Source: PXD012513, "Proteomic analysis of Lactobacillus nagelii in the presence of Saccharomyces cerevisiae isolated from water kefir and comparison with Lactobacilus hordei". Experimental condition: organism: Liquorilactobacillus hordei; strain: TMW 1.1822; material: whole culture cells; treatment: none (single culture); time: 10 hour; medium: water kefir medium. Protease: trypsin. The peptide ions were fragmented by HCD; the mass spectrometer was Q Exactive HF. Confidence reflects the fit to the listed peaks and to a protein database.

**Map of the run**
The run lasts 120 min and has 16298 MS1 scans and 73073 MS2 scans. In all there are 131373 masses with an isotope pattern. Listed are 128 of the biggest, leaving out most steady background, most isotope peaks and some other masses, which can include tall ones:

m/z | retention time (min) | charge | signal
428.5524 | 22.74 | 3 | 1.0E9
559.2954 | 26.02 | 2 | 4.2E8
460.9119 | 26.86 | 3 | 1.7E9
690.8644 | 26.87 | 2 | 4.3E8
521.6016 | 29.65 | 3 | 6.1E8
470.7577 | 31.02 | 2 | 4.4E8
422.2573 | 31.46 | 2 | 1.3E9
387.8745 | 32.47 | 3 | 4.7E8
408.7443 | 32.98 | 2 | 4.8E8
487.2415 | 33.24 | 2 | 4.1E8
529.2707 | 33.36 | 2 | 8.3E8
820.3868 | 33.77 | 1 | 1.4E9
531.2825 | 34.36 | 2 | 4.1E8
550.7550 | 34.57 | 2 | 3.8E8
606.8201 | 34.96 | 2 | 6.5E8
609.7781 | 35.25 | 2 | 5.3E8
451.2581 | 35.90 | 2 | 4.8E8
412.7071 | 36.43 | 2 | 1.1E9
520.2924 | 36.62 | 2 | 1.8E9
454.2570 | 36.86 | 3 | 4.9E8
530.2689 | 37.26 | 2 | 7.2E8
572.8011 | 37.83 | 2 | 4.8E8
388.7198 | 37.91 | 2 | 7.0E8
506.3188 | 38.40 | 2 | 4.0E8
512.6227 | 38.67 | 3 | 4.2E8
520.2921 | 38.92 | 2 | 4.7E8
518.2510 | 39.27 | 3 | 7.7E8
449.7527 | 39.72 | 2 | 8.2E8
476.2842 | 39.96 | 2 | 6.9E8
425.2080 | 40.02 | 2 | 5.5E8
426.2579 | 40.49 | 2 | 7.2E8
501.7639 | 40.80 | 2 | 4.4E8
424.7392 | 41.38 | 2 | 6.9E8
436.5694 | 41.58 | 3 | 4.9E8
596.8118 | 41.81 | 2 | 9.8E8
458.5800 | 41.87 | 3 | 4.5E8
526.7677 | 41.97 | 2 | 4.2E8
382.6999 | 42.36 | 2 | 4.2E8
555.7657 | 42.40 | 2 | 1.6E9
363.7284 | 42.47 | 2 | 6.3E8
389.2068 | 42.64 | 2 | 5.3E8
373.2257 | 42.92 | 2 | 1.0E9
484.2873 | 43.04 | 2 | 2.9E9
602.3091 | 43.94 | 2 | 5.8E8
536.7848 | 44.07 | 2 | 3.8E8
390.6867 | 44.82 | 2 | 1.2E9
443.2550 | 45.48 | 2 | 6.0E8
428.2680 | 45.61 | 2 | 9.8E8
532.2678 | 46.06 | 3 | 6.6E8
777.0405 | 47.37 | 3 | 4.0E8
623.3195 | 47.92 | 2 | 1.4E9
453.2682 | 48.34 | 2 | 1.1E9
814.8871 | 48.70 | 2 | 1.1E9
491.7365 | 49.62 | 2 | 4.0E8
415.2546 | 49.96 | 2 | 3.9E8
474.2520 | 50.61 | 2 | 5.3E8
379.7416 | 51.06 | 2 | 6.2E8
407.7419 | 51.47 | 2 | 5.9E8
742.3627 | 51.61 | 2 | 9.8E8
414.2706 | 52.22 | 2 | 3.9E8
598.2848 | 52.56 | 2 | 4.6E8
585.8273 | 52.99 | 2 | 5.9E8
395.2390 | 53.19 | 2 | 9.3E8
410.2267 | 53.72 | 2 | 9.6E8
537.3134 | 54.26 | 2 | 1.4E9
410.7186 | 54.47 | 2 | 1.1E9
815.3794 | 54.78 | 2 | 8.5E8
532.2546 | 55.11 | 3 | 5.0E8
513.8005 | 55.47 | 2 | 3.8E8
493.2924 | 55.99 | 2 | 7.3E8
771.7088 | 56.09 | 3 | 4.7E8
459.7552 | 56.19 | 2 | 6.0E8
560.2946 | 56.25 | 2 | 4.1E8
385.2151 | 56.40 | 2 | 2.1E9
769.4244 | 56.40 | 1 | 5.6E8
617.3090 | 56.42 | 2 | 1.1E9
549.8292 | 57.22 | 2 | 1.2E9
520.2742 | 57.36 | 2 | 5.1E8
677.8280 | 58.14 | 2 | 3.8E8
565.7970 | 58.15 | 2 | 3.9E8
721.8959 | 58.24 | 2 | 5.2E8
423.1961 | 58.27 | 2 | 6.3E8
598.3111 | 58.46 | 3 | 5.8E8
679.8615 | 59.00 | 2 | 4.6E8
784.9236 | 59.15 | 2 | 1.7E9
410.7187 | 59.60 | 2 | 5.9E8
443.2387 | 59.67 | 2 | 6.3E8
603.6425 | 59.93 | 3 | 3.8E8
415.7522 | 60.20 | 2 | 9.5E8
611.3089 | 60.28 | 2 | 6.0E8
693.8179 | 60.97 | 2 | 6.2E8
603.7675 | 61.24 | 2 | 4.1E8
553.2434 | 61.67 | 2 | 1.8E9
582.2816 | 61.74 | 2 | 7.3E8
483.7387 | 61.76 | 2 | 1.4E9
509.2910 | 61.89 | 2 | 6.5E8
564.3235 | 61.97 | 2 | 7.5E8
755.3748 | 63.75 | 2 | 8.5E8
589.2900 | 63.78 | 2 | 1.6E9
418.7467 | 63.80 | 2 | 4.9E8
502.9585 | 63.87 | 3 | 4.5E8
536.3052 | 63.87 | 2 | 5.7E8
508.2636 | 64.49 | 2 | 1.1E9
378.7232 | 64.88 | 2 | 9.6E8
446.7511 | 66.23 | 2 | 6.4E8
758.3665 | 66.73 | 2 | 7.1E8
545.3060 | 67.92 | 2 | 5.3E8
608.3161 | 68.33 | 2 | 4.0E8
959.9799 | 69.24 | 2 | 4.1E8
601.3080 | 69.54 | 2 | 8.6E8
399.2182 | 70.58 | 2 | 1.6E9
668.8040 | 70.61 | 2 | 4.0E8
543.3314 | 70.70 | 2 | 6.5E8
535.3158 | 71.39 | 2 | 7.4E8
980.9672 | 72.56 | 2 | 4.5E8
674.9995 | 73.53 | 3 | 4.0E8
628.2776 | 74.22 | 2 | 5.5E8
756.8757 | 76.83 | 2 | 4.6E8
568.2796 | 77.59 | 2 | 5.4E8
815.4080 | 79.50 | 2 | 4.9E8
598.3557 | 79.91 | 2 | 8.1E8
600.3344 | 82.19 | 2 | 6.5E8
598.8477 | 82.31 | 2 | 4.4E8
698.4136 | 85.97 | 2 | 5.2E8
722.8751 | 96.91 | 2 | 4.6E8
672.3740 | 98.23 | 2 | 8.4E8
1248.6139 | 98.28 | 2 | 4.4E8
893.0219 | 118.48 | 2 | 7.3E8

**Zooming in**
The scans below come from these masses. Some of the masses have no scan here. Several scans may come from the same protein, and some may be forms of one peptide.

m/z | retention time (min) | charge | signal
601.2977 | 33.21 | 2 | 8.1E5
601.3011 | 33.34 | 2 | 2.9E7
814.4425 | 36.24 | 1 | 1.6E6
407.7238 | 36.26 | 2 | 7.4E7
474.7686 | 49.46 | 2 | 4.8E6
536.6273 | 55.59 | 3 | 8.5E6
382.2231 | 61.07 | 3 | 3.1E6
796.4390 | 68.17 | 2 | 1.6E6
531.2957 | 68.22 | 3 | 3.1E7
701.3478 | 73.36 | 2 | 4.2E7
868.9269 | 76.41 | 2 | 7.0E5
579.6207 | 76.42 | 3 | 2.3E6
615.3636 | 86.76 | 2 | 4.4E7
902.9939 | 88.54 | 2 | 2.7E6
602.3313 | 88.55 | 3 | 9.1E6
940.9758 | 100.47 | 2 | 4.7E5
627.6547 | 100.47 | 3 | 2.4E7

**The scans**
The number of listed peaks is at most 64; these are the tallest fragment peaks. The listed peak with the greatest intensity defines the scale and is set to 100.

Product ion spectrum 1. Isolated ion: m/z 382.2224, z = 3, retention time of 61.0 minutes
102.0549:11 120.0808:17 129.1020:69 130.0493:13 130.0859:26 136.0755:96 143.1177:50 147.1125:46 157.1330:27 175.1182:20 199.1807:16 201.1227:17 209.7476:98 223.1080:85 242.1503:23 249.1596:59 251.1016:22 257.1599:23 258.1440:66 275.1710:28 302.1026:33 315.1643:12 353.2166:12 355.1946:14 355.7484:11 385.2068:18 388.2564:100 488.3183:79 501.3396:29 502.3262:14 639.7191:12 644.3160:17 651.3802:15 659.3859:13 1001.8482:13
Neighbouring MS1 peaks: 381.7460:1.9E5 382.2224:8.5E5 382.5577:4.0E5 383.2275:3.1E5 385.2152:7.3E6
Candidates:
#1 AKDLSELLQK - 95%
From: D-3-phosphoglycerate dehydrogenase (BSQ49_11115, A0A3Q8CDC4, Liquorilactobacillus hordei)
Ions assigned:
imm(E): 102.0549
y1-18: 129.1020
y1-17: 130.0859
y1: 147.1125
y2-18: 257.1599
b5(2+): 258.1440
y2: 275.1710
b3: 315.1643
y3: 388.2564
y4: 501.3396
b6: 644.3160

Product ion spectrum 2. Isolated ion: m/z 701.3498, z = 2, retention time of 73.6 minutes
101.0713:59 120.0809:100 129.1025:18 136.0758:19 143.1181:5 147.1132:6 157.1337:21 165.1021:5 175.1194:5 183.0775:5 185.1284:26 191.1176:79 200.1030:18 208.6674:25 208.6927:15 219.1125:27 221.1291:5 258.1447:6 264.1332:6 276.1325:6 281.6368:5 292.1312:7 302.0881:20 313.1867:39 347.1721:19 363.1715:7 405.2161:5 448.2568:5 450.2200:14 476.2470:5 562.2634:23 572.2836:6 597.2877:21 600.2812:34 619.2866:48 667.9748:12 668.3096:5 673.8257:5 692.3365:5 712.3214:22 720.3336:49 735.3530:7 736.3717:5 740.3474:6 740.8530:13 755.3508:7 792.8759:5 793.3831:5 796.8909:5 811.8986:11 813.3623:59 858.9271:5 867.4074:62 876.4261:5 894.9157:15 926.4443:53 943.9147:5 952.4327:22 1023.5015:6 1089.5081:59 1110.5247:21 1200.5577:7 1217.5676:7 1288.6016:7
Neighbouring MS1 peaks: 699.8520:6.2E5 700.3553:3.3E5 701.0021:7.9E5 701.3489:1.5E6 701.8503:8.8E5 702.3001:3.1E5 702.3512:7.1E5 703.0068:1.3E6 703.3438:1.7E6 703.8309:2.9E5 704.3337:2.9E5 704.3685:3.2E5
Candidates:
#1 IAQYLTDFSSEK - 99%
From: D-3-phosphoglycerate dehydrogenase (BSQ49_11115, A0A3Q8CDC4, Liquorilactobacillus hordei)
Ions assigned:
imm(Q): 101.0713
imm(F): 120.0809
y1-18: 129.1025
imm(Y): 136.0758
y1: 147.1132
a2: 157.1337
b2: 185.1284
internal AQ: 200.1030
y2-18: 258.1447
internal QY-28: 264.1332
internal QY: 292.1312
b3: 313.1867
internal QYL: 405.2161
a4: 448.2568
y4: 450.2200
b4: 476.2470
y5: 597.2877
y10-18(2+): 600.2812
precursor-18(2+): 692.3365
y6: 712.3214
y7: 813.3623
y8: 926.4443
y9: 1089.5081
y10: 1217.5676
y11: 1288.6016

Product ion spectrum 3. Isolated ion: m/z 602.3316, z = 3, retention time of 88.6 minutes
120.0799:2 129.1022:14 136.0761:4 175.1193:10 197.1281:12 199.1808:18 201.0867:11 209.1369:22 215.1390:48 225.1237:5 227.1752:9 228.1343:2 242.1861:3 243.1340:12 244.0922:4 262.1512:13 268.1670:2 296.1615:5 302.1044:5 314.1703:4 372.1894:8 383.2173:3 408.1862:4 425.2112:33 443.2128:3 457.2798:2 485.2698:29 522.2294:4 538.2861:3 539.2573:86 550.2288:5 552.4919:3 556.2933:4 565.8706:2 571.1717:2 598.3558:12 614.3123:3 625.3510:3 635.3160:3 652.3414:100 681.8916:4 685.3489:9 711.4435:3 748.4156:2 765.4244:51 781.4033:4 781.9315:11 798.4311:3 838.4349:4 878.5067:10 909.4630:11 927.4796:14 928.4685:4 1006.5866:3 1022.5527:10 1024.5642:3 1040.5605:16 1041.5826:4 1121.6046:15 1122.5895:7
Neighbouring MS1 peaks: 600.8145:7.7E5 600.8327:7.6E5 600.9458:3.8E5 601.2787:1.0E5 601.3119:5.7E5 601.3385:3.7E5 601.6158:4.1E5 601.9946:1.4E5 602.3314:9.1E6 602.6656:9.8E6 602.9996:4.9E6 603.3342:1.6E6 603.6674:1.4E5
Candidates:
#1 ELAELKDGAILLNYSR - 99%
From: D-3-phosphoglycerate dehydrogenase (BSQ49_11115, A0A3Q8CDC4, Liquorilactobacillus hordei)
Ions assigned:
imm(Y): 136.0761
y1: 175.1193
internal IL-28: 199.1808
internal AE: 201.0867
a2: 215.1390
b2-18: 225.1237
internal IL: 227.1752
internal LN: 228.1343
internal LK: 242.1861
b2: 243.1340
internal DGA: 244.0922
y2: 262.1512
b3-18: 296.1615
b3: 314.1703
internal KDGA: 372.1894
y6(2+): 383.2173
y3-17: 408.1862
y3: 425.2112
b4: 443.2128
y4-17: 522.2294
b5-18: 538.2861
y4: 539.2573
b5: 556.2933
y11(2+): 625.3510
y5-17: 635.3160
y5: 652.3414
y12(2+): 681.8916
y6: 765.4244
b7-18: 781.4033
y14(2+): 781.9315
b8-18: 838.4349
y7: 878.5067
b9-18: 909.4630
b9: 927.4796
b10-18: 1022.5527
b10: 1040.5605
y10: 1121.6046

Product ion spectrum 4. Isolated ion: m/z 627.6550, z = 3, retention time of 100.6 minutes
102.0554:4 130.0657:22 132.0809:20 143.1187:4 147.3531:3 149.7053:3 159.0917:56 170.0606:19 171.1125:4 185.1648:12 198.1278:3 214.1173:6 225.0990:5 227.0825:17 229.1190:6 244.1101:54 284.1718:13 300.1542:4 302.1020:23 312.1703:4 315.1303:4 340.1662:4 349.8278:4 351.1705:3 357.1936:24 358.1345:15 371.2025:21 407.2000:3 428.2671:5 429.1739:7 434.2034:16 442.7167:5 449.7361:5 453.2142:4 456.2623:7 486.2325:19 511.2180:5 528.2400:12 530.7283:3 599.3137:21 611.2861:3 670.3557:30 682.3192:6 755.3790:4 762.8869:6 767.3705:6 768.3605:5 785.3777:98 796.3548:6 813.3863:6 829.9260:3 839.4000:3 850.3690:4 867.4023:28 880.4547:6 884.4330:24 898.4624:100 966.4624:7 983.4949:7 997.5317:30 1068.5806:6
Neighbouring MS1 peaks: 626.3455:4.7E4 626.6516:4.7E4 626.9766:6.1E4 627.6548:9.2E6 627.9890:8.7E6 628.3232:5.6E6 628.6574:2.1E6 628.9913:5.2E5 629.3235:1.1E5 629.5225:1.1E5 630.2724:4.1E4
Candidates:
#1 WGIVNENAVIDALDSHK - 99%
From: D-3-phosphoglycerate dehydrogenase (BSQ49_11115, A0A3Q8CDC4, Liquorilactobacillus hordei)
Ions assigned:
imm(E): 102.0554
internal GI-28: 143.1187
imm(W): 159.0917
internal GI: 171.1125
internal VN: 214.1173
internal SH: 225.0990
internal ID: 229.1190
b2: 244.1101
y2: 284.1718
internal IDA: 300.1542
internal ENA: 315.1303
b3: 357.1936
internal NEN: 358.1345
y3: 371.2025
a4: 428.2671
internal NENA: 429.1739
y8(2+): 449.7361
b4: 456.2623
y4: 486.2325
y5: 599.3137
y6: 670.3557
b6-17: 682.3192
y14(2+): 762.8869
y7-18: 767.3705
y7-17: 768.3605
y7: 785.3777
b7-17: 796.3548
b7: 813.3863
b8-17: 867.4023
y8-18: 880.4547
b8: 884.4330
y8: 898.4624
b9-17: 966.4624
b9: 983.4949
y9: 997.5317
y10: 1068.5806

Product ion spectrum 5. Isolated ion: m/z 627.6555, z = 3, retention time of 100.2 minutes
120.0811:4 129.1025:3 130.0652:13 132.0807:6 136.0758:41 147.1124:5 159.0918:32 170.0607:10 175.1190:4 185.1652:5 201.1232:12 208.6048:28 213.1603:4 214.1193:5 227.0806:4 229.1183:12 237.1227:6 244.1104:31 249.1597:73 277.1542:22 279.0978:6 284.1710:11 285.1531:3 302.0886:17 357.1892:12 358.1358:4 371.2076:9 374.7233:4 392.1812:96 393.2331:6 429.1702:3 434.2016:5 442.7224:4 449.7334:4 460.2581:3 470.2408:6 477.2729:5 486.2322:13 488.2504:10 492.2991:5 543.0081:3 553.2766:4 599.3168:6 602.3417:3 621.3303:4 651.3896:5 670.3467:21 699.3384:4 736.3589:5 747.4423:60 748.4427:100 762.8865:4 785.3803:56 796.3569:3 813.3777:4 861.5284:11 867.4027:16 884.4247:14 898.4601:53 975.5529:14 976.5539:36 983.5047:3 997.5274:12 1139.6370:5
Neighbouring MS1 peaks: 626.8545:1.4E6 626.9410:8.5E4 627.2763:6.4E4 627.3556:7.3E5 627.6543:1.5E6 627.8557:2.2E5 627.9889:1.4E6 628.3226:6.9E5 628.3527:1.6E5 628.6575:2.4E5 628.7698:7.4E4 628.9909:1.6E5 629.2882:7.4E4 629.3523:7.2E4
Same precursor as scan 4 and at about the same time. The peaks in common include that scan's y4, y5, y6, y7, y8, y8(2+), y9 and y14(2+).
Candidates:
#1 WGIVNENAVIDALDSHK - 99%
From: D-3-phosphoglycerate dehydrogenase (BSQ49_11115, A0A3Q8CDC4, Liquorilactobacillus hordei)
Ions assigned:
y1-18: 129.1025
y1: 147.1124
imm(W): 159.0918
b2: 244.1104
y2: 284.1710
internal NAV: 285.1531
b3: 357.1892
internal NEN: 358.1358
y3: 371.2076
internal NENA: 429.1702
y8(2+): 449.7334
y4: 486.2322
b5-17: 553.2766
y5: 599.3168
y6: 670.3467
b6: 699.3384
y14(2+): 762.8865
y7: 785.3803
b7-17: 796.3569
b7: 813.3777
b8-17: 867.4027
b8: 884.4247
y8: 898.4601
b9: 983.5047
y9: 997.5274

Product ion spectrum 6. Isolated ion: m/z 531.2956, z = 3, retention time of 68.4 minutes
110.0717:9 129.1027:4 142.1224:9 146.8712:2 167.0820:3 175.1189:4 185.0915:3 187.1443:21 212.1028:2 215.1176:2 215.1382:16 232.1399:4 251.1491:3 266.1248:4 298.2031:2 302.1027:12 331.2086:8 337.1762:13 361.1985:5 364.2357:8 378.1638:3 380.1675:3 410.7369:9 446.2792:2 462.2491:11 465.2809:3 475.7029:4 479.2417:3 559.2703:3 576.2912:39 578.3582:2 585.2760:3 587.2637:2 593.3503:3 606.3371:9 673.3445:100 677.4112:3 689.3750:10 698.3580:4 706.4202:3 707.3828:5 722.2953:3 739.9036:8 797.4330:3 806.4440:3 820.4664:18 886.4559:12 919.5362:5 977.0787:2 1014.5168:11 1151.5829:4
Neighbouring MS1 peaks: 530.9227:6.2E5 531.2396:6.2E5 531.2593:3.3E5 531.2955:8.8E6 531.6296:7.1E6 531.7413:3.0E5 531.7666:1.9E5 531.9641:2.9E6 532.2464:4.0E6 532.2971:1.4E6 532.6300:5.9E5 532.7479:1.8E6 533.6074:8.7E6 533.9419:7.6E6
Candidates:
#1 ITLIHQNVPNMVGR - 99%
From: D-3-phosphoglycerate dehydrogenase (BSQ49_11115, A0A3Q8CDC4, Liquorilactobacillus hordei)
Ions assigned:
imm(H): 110.0717
y1: 175.1189
a2: 187.1443
internal PN: 212.1028
b2: 215.1382
y2: 232.1399
internal IH: 251.1491
internal HQ: 266.1248
y3: 331.2086
y6(2+): 337.1762
internal LIH: 364.2357
internal HQN: 380.1675
b7(2+): 410.7369
y4: 462.2491
internal TLIH: 465.2809
y5-17: 559.2703
y5: 576.2912
y6: 673.3445
y12(2+): 689.3750
b6: 706.4202
y13(2+): 739.9036
b7: 820.4664
y8: 886.4559
b8: 919.5362
y9: 1014.5168
y10: 1151.5829

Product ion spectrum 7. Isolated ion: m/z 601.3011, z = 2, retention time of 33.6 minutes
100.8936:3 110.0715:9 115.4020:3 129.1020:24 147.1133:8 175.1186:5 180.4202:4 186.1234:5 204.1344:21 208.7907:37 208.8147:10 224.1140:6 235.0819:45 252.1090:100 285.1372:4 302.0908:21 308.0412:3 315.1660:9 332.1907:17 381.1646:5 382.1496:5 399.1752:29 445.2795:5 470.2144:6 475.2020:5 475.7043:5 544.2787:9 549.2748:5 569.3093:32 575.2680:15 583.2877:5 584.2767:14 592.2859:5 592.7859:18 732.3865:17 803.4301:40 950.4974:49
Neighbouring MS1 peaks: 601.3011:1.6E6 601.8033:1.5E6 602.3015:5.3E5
Candidates:
#1 NHFAGTELQGK - 99%
From: D-3-phosphoglycerate dehydrogenase (BSQ49_11115, A0A3Q8CDC4, Liquorilactobacillus hordei)
Ions assigned:
imm(H): 110.0715
y1-18: 129.1020
y1: 147.1133
y2-18: 186.1234
y2: 204.1344
a2: 224.1140
b2-17: 235.0819
b2: 252.1090
y3-17: 315.1660
y3: 332.1907
b3-18: 381.1646
b3-17: 382.1496
b3: 399.1752
y4: 445.2795
b4: 470.2144
y10(2+): 544.2787
precursor-18(2+): 592.2859
precursor-17(2+): 592.7859
y7: 732.3865
y8: 803.4301
y9: 950.4974

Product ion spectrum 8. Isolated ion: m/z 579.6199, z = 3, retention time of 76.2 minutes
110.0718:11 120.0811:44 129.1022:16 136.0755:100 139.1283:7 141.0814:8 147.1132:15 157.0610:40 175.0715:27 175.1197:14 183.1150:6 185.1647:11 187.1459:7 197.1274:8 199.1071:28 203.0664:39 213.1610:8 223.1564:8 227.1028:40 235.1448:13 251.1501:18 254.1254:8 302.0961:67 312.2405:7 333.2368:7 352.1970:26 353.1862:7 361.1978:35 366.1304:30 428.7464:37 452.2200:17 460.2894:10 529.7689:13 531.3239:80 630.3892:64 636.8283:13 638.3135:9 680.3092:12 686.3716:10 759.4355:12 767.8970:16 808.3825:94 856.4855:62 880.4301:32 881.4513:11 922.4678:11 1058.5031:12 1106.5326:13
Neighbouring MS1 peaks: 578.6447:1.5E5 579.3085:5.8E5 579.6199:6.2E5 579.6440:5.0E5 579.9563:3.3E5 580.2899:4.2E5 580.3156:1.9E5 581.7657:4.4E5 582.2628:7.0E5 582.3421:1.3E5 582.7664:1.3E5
Candidates:
#1 SDYVTIHIPYTEGNK - 90%
From: D-3-phosphoglycerate dehydrogenase (BSQ49_11115, A0A3Q8CDC4, Liquorilactobacillus hordei)
Ions assigned:
imm(H): 110.0718
y1-18: 129.1022
imm(Y): 136.0755
y1: 147.1132
a2: 175.0715
b2: 203.0664
internal TIH: 352.1970
b3: 366.1304
y9(2+): 529.7689
y11(2+): 636.8283
y12(2+): 686.3716
y13(2+): 767.8970
y7: 808.3825

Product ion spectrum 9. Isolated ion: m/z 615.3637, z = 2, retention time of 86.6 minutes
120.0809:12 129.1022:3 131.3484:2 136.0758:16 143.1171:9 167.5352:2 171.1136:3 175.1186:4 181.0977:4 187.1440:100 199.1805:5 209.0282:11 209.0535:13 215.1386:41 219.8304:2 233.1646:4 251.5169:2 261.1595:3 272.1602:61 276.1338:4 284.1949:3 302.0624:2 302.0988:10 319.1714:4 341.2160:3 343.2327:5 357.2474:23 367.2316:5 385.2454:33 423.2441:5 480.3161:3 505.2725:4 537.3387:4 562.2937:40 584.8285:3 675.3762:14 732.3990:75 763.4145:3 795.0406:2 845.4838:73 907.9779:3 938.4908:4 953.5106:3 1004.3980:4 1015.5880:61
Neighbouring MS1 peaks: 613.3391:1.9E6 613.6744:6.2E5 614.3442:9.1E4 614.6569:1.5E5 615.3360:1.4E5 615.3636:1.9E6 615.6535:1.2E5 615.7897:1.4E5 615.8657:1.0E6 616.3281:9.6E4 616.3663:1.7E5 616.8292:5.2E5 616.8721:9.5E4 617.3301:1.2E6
Candidates:
#1 TIGIIGLGSVGSR - 99%
From: D-3-phosphoglycerate dehydrogenase (BSQ49_11115, A0A3Q8CDC4, Liquorilactobacillus hordei)
Ions assigned:
internal IG-28: 143.1171
internal IG: 171.1136
y1: 175.1186
a2: 187.1440
b2: 215.1386
b3: 272.1602
internal IGI: 284.1949
y3: 319.1714
internal GIIG: 341.2160
a4: 357.2474
b4-18: 367.2316
b4: 385.2454
y9(2+): 423.2441
b5-18: 480.3161
y5: 505.2725
b6-18: 537.3387
y6: 562.2937
y7: 675.3762
y8: 732.3990
y9: 845.4838
y11: 1015.5880

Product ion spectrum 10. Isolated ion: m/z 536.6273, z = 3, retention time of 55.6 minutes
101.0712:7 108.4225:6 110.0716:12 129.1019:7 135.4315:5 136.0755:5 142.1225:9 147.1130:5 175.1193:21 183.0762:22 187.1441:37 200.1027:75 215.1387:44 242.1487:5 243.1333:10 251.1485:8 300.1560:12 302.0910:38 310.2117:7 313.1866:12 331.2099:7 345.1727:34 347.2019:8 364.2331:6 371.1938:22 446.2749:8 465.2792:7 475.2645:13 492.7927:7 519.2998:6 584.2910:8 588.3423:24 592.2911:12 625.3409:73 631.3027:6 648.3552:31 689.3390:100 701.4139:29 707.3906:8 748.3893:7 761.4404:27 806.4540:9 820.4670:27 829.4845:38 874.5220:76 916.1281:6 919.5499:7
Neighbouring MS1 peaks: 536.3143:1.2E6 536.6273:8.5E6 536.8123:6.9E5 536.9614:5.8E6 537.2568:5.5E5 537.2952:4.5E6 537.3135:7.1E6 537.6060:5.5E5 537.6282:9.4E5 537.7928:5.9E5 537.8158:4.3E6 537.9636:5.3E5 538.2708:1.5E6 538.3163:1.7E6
Relative to scan 6, this peptide measures about 16.00 Da heavier. Recurring here: scan 6's b2, b7, b8, y1 and y3. Moved by the same mass, divided by the ion's charge: scan 6's y5 to 592.2911, y6 to 689.3390, y6(2+) to 345.1727.
Candidates:
#1 ITLIHQNVPNM(ox)VGR - 99%
From: D-3-phosphoglycerate dehydrogenase (BSQ49_11115, A0A3Q8CDC4, Liquorilactobacillus hordei)
Ions assigned:
imm(Q): 101.0712
imm(H): 110.0716
y1: 175.1193
a2: 187.1441
b2: 215.1387
b3-18: 310.2117
y3: 331.2099
y6(2+): 345.1727
internal LIH: 364.2331
internal TLIH: 465.2792
y10(2+): 584.2910
y5: 592.2911
y6-64: 625.3409
y6: 689.3390
b7: 820.4670
b8: 919.5499
Apparently also in the isolation window: AQLIETVATK [z=2] - y1 147.1130, b2 200.1027, b3 313.1866, y6 648.3552, y7 761.4404, y8 874.5220

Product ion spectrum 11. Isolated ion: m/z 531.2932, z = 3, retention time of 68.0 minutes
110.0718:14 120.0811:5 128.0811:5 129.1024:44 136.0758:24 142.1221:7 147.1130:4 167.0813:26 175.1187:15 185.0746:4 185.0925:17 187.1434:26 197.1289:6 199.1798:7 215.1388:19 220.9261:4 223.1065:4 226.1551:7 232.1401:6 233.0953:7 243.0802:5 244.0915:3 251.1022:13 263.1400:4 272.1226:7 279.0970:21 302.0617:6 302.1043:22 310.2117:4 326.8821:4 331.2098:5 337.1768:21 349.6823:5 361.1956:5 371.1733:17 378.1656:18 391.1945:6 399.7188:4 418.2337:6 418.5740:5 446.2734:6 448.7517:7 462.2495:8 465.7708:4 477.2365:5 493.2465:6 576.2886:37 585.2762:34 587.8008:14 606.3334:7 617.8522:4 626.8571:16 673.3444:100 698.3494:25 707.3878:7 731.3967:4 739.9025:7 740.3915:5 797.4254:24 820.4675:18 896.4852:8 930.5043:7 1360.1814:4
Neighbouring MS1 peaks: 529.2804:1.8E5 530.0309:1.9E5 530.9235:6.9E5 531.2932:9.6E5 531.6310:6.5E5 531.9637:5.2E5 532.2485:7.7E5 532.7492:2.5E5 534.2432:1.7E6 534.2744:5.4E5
Same precursor as scan 6 and at about the same time. The peaks in common include scan 6's y1, y2, y3, y4, y5, y6, y6(2+) and y13(2+).
Candidates:
#1 ITLIHQNVPNMVGR - 99%
From: D-3-phosphoglycerate dehydrogenase (BSQ49_11115, A0A3Q8CDC4, Liquorilactobacillus hordei)
Ions assigned:
imm(H): 110.0718
y1: 175.1187
a2: 187.1434
b2-18: 197.1289
b2: 215.1388
y2: 232.1401
b3-18: 310.2117
y3: 331.2098
y6(2+): 337.1768
y4: 462.2495
y5: 576.2886
y6: 673.3444
y13(2+): 739.9025
b7: 820.4675

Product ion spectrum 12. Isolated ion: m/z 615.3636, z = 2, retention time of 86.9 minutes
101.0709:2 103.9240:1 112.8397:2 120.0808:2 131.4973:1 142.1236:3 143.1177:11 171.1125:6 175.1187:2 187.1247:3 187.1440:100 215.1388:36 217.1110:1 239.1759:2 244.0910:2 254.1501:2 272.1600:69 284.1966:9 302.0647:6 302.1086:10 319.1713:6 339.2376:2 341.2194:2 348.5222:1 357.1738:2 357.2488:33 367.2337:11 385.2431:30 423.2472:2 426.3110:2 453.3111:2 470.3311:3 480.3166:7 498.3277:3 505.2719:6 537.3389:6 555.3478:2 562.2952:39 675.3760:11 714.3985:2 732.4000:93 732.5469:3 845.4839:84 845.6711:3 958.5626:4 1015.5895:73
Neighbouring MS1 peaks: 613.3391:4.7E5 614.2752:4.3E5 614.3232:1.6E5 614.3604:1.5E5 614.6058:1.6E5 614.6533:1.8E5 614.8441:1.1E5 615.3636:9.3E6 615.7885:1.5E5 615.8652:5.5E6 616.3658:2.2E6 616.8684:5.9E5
The same precursor as scan 9 and at about the same time. The peaks in common include scan 9's y3, y5, y6, y7, y8, y9, y9(2+) and y11.
Candidates:
#1 TIGIIGLGSVGSR - 99%
From: D-3-phosphoglycerate dehydrogenase (BSQ49_11115, A0A3Q8CDC4, Liquorilactobacillus hordei)
Ions assigned:
internal IG-28: 143.1177
internal IG: 171.1125
y1: 175.1187
a2: 187.1440
b2: 215.1388
b3-18: 254.1501
b3: 272.1600
internal IGI: 284.1966
y3: 319.1713
internal GIIG: 341.2194
a4: 357.2488
b4-18: 367.2337
b4: 385.2431
y9(2+): 423.2472
a5: 470.3311
b5-18: 480.3166
b5: 498.3277
y5: 505.2719
b6-18: 537.3389
b6: 555.3478
y6: 562.2952
y7: 675.3760
y8: 732.4000
y9: 845.4839
y10: 958.5626
y11: 1015.5895

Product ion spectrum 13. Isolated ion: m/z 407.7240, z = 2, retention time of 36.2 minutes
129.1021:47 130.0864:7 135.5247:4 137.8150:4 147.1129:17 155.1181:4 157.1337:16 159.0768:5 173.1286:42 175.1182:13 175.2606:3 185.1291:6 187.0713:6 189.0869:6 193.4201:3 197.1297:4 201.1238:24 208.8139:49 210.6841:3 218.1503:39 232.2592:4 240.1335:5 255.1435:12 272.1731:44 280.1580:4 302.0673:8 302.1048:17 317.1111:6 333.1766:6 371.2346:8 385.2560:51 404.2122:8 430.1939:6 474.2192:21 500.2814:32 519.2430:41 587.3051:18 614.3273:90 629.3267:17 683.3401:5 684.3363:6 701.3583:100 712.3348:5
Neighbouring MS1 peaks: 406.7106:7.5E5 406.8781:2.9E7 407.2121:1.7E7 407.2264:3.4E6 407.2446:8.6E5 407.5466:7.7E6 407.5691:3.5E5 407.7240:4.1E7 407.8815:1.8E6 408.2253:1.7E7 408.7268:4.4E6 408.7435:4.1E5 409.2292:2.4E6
Candidates:
#1 LSNDIPR - 99%
From: D-3-phosphoglycerate dehydrogenase (BSQ49_11115, A0A3Q8CDC4, Liquorilactobacillus hordei)
Ions assigned:
a2: 173.1286
y1: 175.1182
b2: 201.1238
y2-17: 255.1435
y2: 272.1731
internal SND: 317.1111
y3: 385.2560
b4: 430.1939
y4: 500.2814
y5: 614.3273
y6-17: 684.3363
y6: 701.3583
Apparently also in the isolation window: SEKELIDADAK [z=3] - y1 147.1129, y2 218.1503, y3 333.1766, y4 404.2122, b4 474.2192, y5 519.2430, b5 587.3051

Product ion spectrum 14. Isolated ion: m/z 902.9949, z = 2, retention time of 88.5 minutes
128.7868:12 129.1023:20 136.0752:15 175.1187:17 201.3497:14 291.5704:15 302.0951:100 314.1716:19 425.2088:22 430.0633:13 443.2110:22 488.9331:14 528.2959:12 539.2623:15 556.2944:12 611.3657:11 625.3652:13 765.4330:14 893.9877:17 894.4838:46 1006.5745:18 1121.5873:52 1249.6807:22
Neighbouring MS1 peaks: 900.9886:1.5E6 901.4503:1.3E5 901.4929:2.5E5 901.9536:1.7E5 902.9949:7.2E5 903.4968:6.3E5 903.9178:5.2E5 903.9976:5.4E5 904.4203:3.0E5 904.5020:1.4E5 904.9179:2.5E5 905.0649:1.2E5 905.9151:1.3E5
Same neutral mass as scan 3, in a different charge state and at about the same time. Recurring here: that scan's b3, b4, b5, y1, y3, y4, y6 and y10.
Candidates:
#1 ELAELKDGAILLNYSR - 99%
From: D-3-phosphoglycerate dehydrogenase (BSQ49_11115, A0A3Q8CDC4, Liquorilactobacillus hordei)
Ions assigned:
imm(Y): 136.0752
y1: 175.1187
b3: 314.1716
y3: 425.2088
b4: 443.2110
y4: 539.2623
b5: 556.2944
b12-17(2+): 625.3652
y6: 765.4330
precursor-18(2+): 893.9877
precursor-17(2+): 894.4838
y9: 1006.5745
y10: 1121.5873
y11: 1249.6807

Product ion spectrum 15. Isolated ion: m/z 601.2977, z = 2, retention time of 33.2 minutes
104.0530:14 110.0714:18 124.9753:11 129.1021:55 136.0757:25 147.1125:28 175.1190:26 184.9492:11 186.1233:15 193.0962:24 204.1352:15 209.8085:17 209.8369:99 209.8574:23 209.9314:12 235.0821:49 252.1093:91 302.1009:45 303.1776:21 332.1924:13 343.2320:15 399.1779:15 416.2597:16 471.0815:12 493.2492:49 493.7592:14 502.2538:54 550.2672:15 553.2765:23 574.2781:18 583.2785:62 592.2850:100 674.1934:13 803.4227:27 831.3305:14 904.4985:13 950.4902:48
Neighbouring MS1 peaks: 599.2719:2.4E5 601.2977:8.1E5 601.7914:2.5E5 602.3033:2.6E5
Same precursor as scan 7 and at about the same time. Recurring here: that scan's b2, b3, y1, y2, y3, y8 and y9.
Candidates:
#1 NHFAGTELQGK - 90%
From: D-3-phosphoglycerate dehydrogenase (BSQ49_11115, A0A3Q8CDC4, Liquorilactobacillus hordei)
Ions assigned:
imm(H): 110.0714
y1-18: 129.1021
y1: 147.1125
y2-18: 186.1233
y2: 204.1352
b2-17: 235.0821
b2: 252.1093
y3: 332.1924
b3: 399.1779
y8: 803.4227
y9: 950.4902

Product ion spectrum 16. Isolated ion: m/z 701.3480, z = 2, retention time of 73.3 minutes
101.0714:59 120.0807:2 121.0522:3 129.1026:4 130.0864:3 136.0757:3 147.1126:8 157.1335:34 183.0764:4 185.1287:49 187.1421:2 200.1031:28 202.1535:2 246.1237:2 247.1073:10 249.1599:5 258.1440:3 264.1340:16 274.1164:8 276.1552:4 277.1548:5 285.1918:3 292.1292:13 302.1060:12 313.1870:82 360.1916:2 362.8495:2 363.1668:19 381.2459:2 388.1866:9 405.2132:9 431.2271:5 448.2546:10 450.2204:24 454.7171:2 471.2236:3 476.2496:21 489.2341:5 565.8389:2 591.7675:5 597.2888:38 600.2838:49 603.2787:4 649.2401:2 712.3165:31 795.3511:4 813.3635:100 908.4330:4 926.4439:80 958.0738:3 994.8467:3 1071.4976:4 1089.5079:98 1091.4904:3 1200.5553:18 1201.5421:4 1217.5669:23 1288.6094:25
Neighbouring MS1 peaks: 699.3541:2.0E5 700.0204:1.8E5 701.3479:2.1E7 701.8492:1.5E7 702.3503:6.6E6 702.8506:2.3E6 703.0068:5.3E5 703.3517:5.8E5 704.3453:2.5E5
The same precursor as scan 2 and at about the same time. The peaks in common include that scan's y4, y5, y6, y7, y8, y9, y10 and y11.
Candidates:
#1 IAQYLTDFSSEK - 99%
From: D-3-phosphoglycerate dehydrogenase (BSQ49_11115, A0A3Q8CDC4, Liquorilactobacillus hordei)
Ions assigned:
imm(Q): 101.0714
imm(F): 120.0807
y1-18: 129.1026
y1-17: 130.0864
imm(Y): 136.0757
y1: 147.1126
a2: 157.1335
b2: 185.1287
internal AQ: 200.1031
internal YL-28: 249.1599
y2-18: 258.1440
internal QY-28: 264.1340
y2: 276.1552
internal YL: 277.1548
a3: 285.1918
internal QY: 292.1292
b3: 313.1870
internal AQY: 363.1668
internal QYL: 405.2132
a4: 448.2546
y4: 450.2204
y8-18(2+): 454.7171
b4: 476.2496
y5: 597.2888
y10-18(2+): 600.2838
y6: 712.3165
y7-18: 795.3511
y7: 813.3635
y8-18: 908.4330
y8: 926.4439
y9-18: 1071.4976
y9: 1089.5079
y10: 1217.5669
y11: 1288.6094

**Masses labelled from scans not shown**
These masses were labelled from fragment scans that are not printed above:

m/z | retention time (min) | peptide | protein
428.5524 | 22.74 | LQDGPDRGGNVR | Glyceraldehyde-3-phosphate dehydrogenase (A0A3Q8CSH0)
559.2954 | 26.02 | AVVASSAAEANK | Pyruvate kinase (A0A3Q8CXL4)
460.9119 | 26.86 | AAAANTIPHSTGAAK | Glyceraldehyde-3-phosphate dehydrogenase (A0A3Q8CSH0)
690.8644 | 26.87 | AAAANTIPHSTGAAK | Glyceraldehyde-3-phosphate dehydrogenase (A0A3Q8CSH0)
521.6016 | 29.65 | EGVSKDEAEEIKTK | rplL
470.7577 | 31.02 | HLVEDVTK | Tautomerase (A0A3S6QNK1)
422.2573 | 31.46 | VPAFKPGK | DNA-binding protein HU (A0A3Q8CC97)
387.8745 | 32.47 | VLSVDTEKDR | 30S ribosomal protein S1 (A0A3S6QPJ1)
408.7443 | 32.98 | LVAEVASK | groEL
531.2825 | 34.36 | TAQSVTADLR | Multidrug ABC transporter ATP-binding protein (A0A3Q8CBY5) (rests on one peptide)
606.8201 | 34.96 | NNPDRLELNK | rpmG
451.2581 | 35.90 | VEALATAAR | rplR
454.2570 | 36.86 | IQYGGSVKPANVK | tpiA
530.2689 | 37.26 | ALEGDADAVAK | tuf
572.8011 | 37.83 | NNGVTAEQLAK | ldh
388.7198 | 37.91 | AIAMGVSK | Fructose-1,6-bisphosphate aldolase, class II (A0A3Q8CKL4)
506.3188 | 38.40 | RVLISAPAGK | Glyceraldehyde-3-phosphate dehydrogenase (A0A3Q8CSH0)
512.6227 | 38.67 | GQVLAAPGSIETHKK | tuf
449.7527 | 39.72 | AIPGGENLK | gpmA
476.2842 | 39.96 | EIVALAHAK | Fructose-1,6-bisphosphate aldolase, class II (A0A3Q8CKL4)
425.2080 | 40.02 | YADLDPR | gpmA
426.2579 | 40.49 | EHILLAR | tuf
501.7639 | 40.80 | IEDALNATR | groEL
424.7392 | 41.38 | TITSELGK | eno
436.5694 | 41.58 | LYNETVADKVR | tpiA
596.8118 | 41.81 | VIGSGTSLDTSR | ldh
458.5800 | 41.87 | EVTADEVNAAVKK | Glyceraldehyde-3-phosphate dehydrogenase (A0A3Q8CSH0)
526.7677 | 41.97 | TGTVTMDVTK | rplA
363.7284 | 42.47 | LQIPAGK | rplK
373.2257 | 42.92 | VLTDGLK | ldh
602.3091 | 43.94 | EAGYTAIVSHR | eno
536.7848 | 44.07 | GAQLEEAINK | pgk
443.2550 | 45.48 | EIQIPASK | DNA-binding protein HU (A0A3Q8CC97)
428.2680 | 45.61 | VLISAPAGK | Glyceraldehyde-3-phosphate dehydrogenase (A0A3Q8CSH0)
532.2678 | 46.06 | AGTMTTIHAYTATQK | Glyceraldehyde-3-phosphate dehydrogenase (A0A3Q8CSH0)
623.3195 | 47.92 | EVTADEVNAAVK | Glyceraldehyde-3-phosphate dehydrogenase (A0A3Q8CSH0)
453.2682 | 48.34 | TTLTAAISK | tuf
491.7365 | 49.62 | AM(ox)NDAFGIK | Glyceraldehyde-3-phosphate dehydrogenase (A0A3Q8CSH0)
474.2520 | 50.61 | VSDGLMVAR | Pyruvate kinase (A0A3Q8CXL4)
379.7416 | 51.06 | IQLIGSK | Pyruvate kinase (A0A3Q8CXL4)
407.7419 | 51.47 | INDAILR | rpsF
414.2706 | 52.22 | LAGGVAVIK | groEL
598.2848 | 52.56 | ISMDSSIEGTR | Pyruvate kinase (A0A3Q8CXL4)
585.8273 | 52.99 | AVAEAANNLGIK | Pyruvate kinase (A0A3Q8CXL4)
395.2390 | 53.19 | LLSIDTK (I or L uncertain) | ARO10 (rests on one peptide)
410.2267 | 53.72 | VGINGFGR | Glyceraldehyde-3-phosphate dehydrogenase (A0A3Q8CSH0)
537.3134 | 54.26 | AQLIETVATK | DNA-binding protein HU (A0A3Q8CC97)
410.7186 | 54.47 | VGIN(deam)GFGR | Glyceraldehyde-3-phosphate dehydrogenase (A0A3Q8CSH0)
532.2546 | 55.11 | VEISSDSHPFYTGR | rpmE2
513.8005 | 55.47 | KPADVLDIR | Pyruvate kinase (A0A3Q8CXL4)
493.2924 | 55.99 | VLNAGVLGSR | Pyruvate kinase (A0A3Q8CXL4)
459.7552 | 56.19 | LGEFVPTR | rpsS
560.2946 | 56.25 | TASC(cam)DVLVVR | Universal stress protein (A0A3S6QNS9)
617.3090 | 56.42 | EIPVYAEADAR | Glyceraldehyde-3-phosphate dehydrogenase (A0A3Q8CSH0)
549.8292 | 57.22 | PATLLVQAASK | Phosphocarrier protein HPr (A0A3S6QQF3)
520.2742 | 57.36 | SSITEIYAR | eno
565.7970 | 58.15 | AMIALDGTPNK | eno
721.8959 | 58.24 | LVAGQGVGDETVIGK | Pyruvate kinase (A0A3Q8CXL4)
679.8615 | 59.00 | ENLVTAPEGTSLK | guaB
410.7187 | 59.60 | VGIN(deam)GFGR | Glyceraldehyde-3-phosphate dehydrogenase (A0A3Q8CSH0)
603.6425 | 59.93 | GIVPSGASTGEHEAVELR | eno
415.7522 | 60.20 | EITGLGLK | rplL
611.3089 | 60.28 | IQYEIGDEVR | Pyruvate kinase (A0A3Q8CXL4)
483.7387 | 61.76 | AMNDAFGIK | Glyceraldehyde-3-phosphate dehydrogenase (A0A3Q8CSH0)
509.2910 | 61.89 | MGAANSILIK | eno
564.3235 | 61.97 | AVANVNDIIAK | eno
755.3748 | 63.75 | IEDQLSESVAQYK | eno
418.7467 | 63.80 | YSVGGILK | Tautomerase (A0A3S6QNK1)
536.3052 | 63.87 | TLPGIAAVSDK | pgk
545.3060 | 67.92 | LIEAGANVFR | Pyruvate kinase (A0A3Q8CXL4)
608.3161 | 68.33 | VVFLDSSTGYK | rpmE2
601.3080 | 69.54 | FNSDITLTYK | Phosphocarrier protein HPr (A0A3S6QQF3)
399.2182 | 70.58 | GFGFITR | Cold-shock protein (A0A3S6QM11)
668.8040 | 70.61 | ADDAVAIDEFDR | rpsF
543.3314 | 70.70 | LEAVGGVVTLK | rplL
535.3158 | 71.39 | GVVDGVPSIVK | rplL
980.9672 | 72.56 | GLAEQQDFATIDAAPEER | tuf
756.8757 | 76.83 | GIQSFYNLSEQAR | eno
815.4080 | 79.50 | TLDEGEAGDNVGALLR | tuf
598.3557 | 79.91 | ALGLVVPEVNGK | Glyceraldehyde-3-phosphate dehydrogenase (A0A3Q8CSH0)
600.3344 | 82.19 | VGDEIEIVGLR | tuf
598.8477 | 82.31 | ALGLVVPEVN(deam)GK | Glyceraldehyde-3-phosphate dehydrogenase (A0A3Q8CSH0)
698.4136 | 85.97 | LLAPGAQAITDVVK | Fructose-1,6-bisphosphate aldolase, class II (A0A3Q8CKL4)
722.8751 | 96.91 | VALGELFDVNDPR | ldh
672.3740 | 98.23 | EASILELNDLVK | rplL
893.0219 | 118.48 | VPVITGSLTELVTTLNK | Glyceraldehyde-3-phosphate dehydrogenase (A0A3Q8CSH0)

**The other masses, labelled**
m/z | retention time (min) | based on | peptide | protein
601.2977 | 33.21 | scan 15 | NHFAGTELQGK | D-3-phosphoglycerate dehydrogenase (A0A3Q8CDC4)
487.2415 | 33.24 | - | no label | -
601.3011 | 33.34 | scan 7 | NHFAGTELQGK | D-3-phosphoglycerate dehydrogenase (A0A3Q8CDC4)
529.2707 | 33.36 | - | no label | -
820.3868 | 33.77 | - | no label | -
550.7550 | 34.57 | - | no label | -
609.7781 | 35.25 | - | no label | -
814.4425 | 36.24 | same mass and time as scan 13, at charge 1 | LSNDIPR | D-3-phosphoglycerate dehydrogenase (A0A3Q8CDC4)
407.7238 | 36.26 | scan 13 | LSNDIPR | D-3-phosphoglycerate dehydrogenase (A0A3Q8CDC4)
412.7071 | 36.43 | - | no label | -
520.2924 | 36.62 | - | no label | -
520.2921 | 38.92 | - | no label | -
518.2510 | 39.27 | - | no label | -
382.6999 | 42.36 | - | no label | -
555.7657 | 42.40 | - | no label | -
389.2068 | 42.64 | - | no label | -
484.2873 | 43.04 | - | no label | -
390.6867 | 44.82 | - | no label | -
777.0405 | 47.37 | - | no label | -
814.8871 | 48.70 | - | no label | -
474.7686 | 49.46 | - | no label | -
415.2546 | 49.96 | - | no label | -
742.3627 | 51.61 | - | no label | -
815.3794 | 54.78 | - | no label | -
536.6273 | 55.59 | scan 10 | ITLIHQNVPNM(ox)VGR | D-3-phosphoglycerate dehydrogenase (A0A3Q8CDC4)
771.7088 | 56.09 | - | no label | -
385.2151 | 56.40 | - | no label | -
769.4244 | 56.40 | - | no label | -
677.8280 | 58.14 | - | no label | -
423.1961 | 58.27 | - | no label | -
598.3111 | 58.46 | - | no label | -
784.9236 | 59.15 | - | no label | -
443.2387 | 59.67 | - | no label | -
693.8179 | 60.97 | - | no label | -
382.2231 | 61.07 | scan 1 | AKDLSELLQK | D-3-phosphoglycerate dehydrogenase (A0A3Q8CDC4)
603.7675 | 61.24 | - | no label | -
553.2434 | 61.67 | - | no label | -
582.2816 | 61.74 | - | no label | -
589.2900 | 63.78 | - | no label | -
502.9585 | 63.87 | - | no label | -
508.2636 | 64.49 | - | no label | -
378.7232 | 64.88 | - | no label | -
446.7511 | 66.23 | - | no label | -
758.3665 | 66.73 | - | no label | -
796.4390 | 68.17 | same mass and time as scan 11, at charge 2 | ITLIHQNVPNMVGR | D-3-phosphoglycerate dehydrogenase (A0A3Q8CDC4)
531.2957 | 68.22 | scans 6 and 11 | ITLIHQNVPNMVGR | D-3-phosphoglycerate dehydrogenase (A0A3Q8CDC4)
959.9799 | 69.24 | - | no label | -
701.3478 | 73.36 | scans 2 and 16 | IAQYLTDFSSEK | D-3-phosphoglycerate dehydrogenase (A0A3Q8CDC4)
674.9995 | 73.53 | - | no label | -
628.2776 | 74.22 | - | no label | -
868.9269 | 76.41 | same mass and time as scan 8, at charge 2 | SDYVTIHIPYTEGNK | D-3-phosphoglycerate dehydrogenase (A0A3Q8CDC4)
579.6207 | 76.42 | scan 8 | SDYVTIHIPYTEGNK | D-3-phosphoglycerate dehydrogenase (A0A3Q8CDC4)
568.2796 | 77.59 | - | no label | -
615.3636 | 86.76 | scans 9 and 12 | TIGIIGLGSVGSR | D-3-phosphoglycerate dehydrogenase (A0A3Q8CDC4)
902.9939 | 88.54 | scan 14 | ELAELKDGAILLNYSR | D-3-phosphoglycerate dehydrogenase (A0A3Q8CDC4)
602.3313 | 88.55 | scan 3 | ELAELKDGAILLNYSR | D-3-phosphoglycerate dehydrogenase (A0A3Q8CDC4)
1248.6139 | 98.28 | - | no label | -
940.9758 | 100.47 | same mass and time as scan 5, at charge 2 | WGIVNENAVIDALDSHK | D-3-phosphoglycerate dehydrogenase (A0A3Q8CDC4)
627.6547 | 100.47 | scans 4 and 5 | WGIVNENAVIDALDSHK | D-3-phosphoglycerate dehydrogenase (A0A3Q8CDC4)

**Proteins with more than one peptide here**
- Scans 1, 2, 3, 4, 5, 6, 7, 8, 9, 10, 11, 12, 13, 14, 15 and 16: 9 peptides of D-3-phosphoglycerate dehydrogenase (BSQ49_11115, A0A3Q8CDC4, Liquorilactobacillus hordei). These scans cover residues 125-148, 175-206, 213-257 and 317-330 of its 391 residues.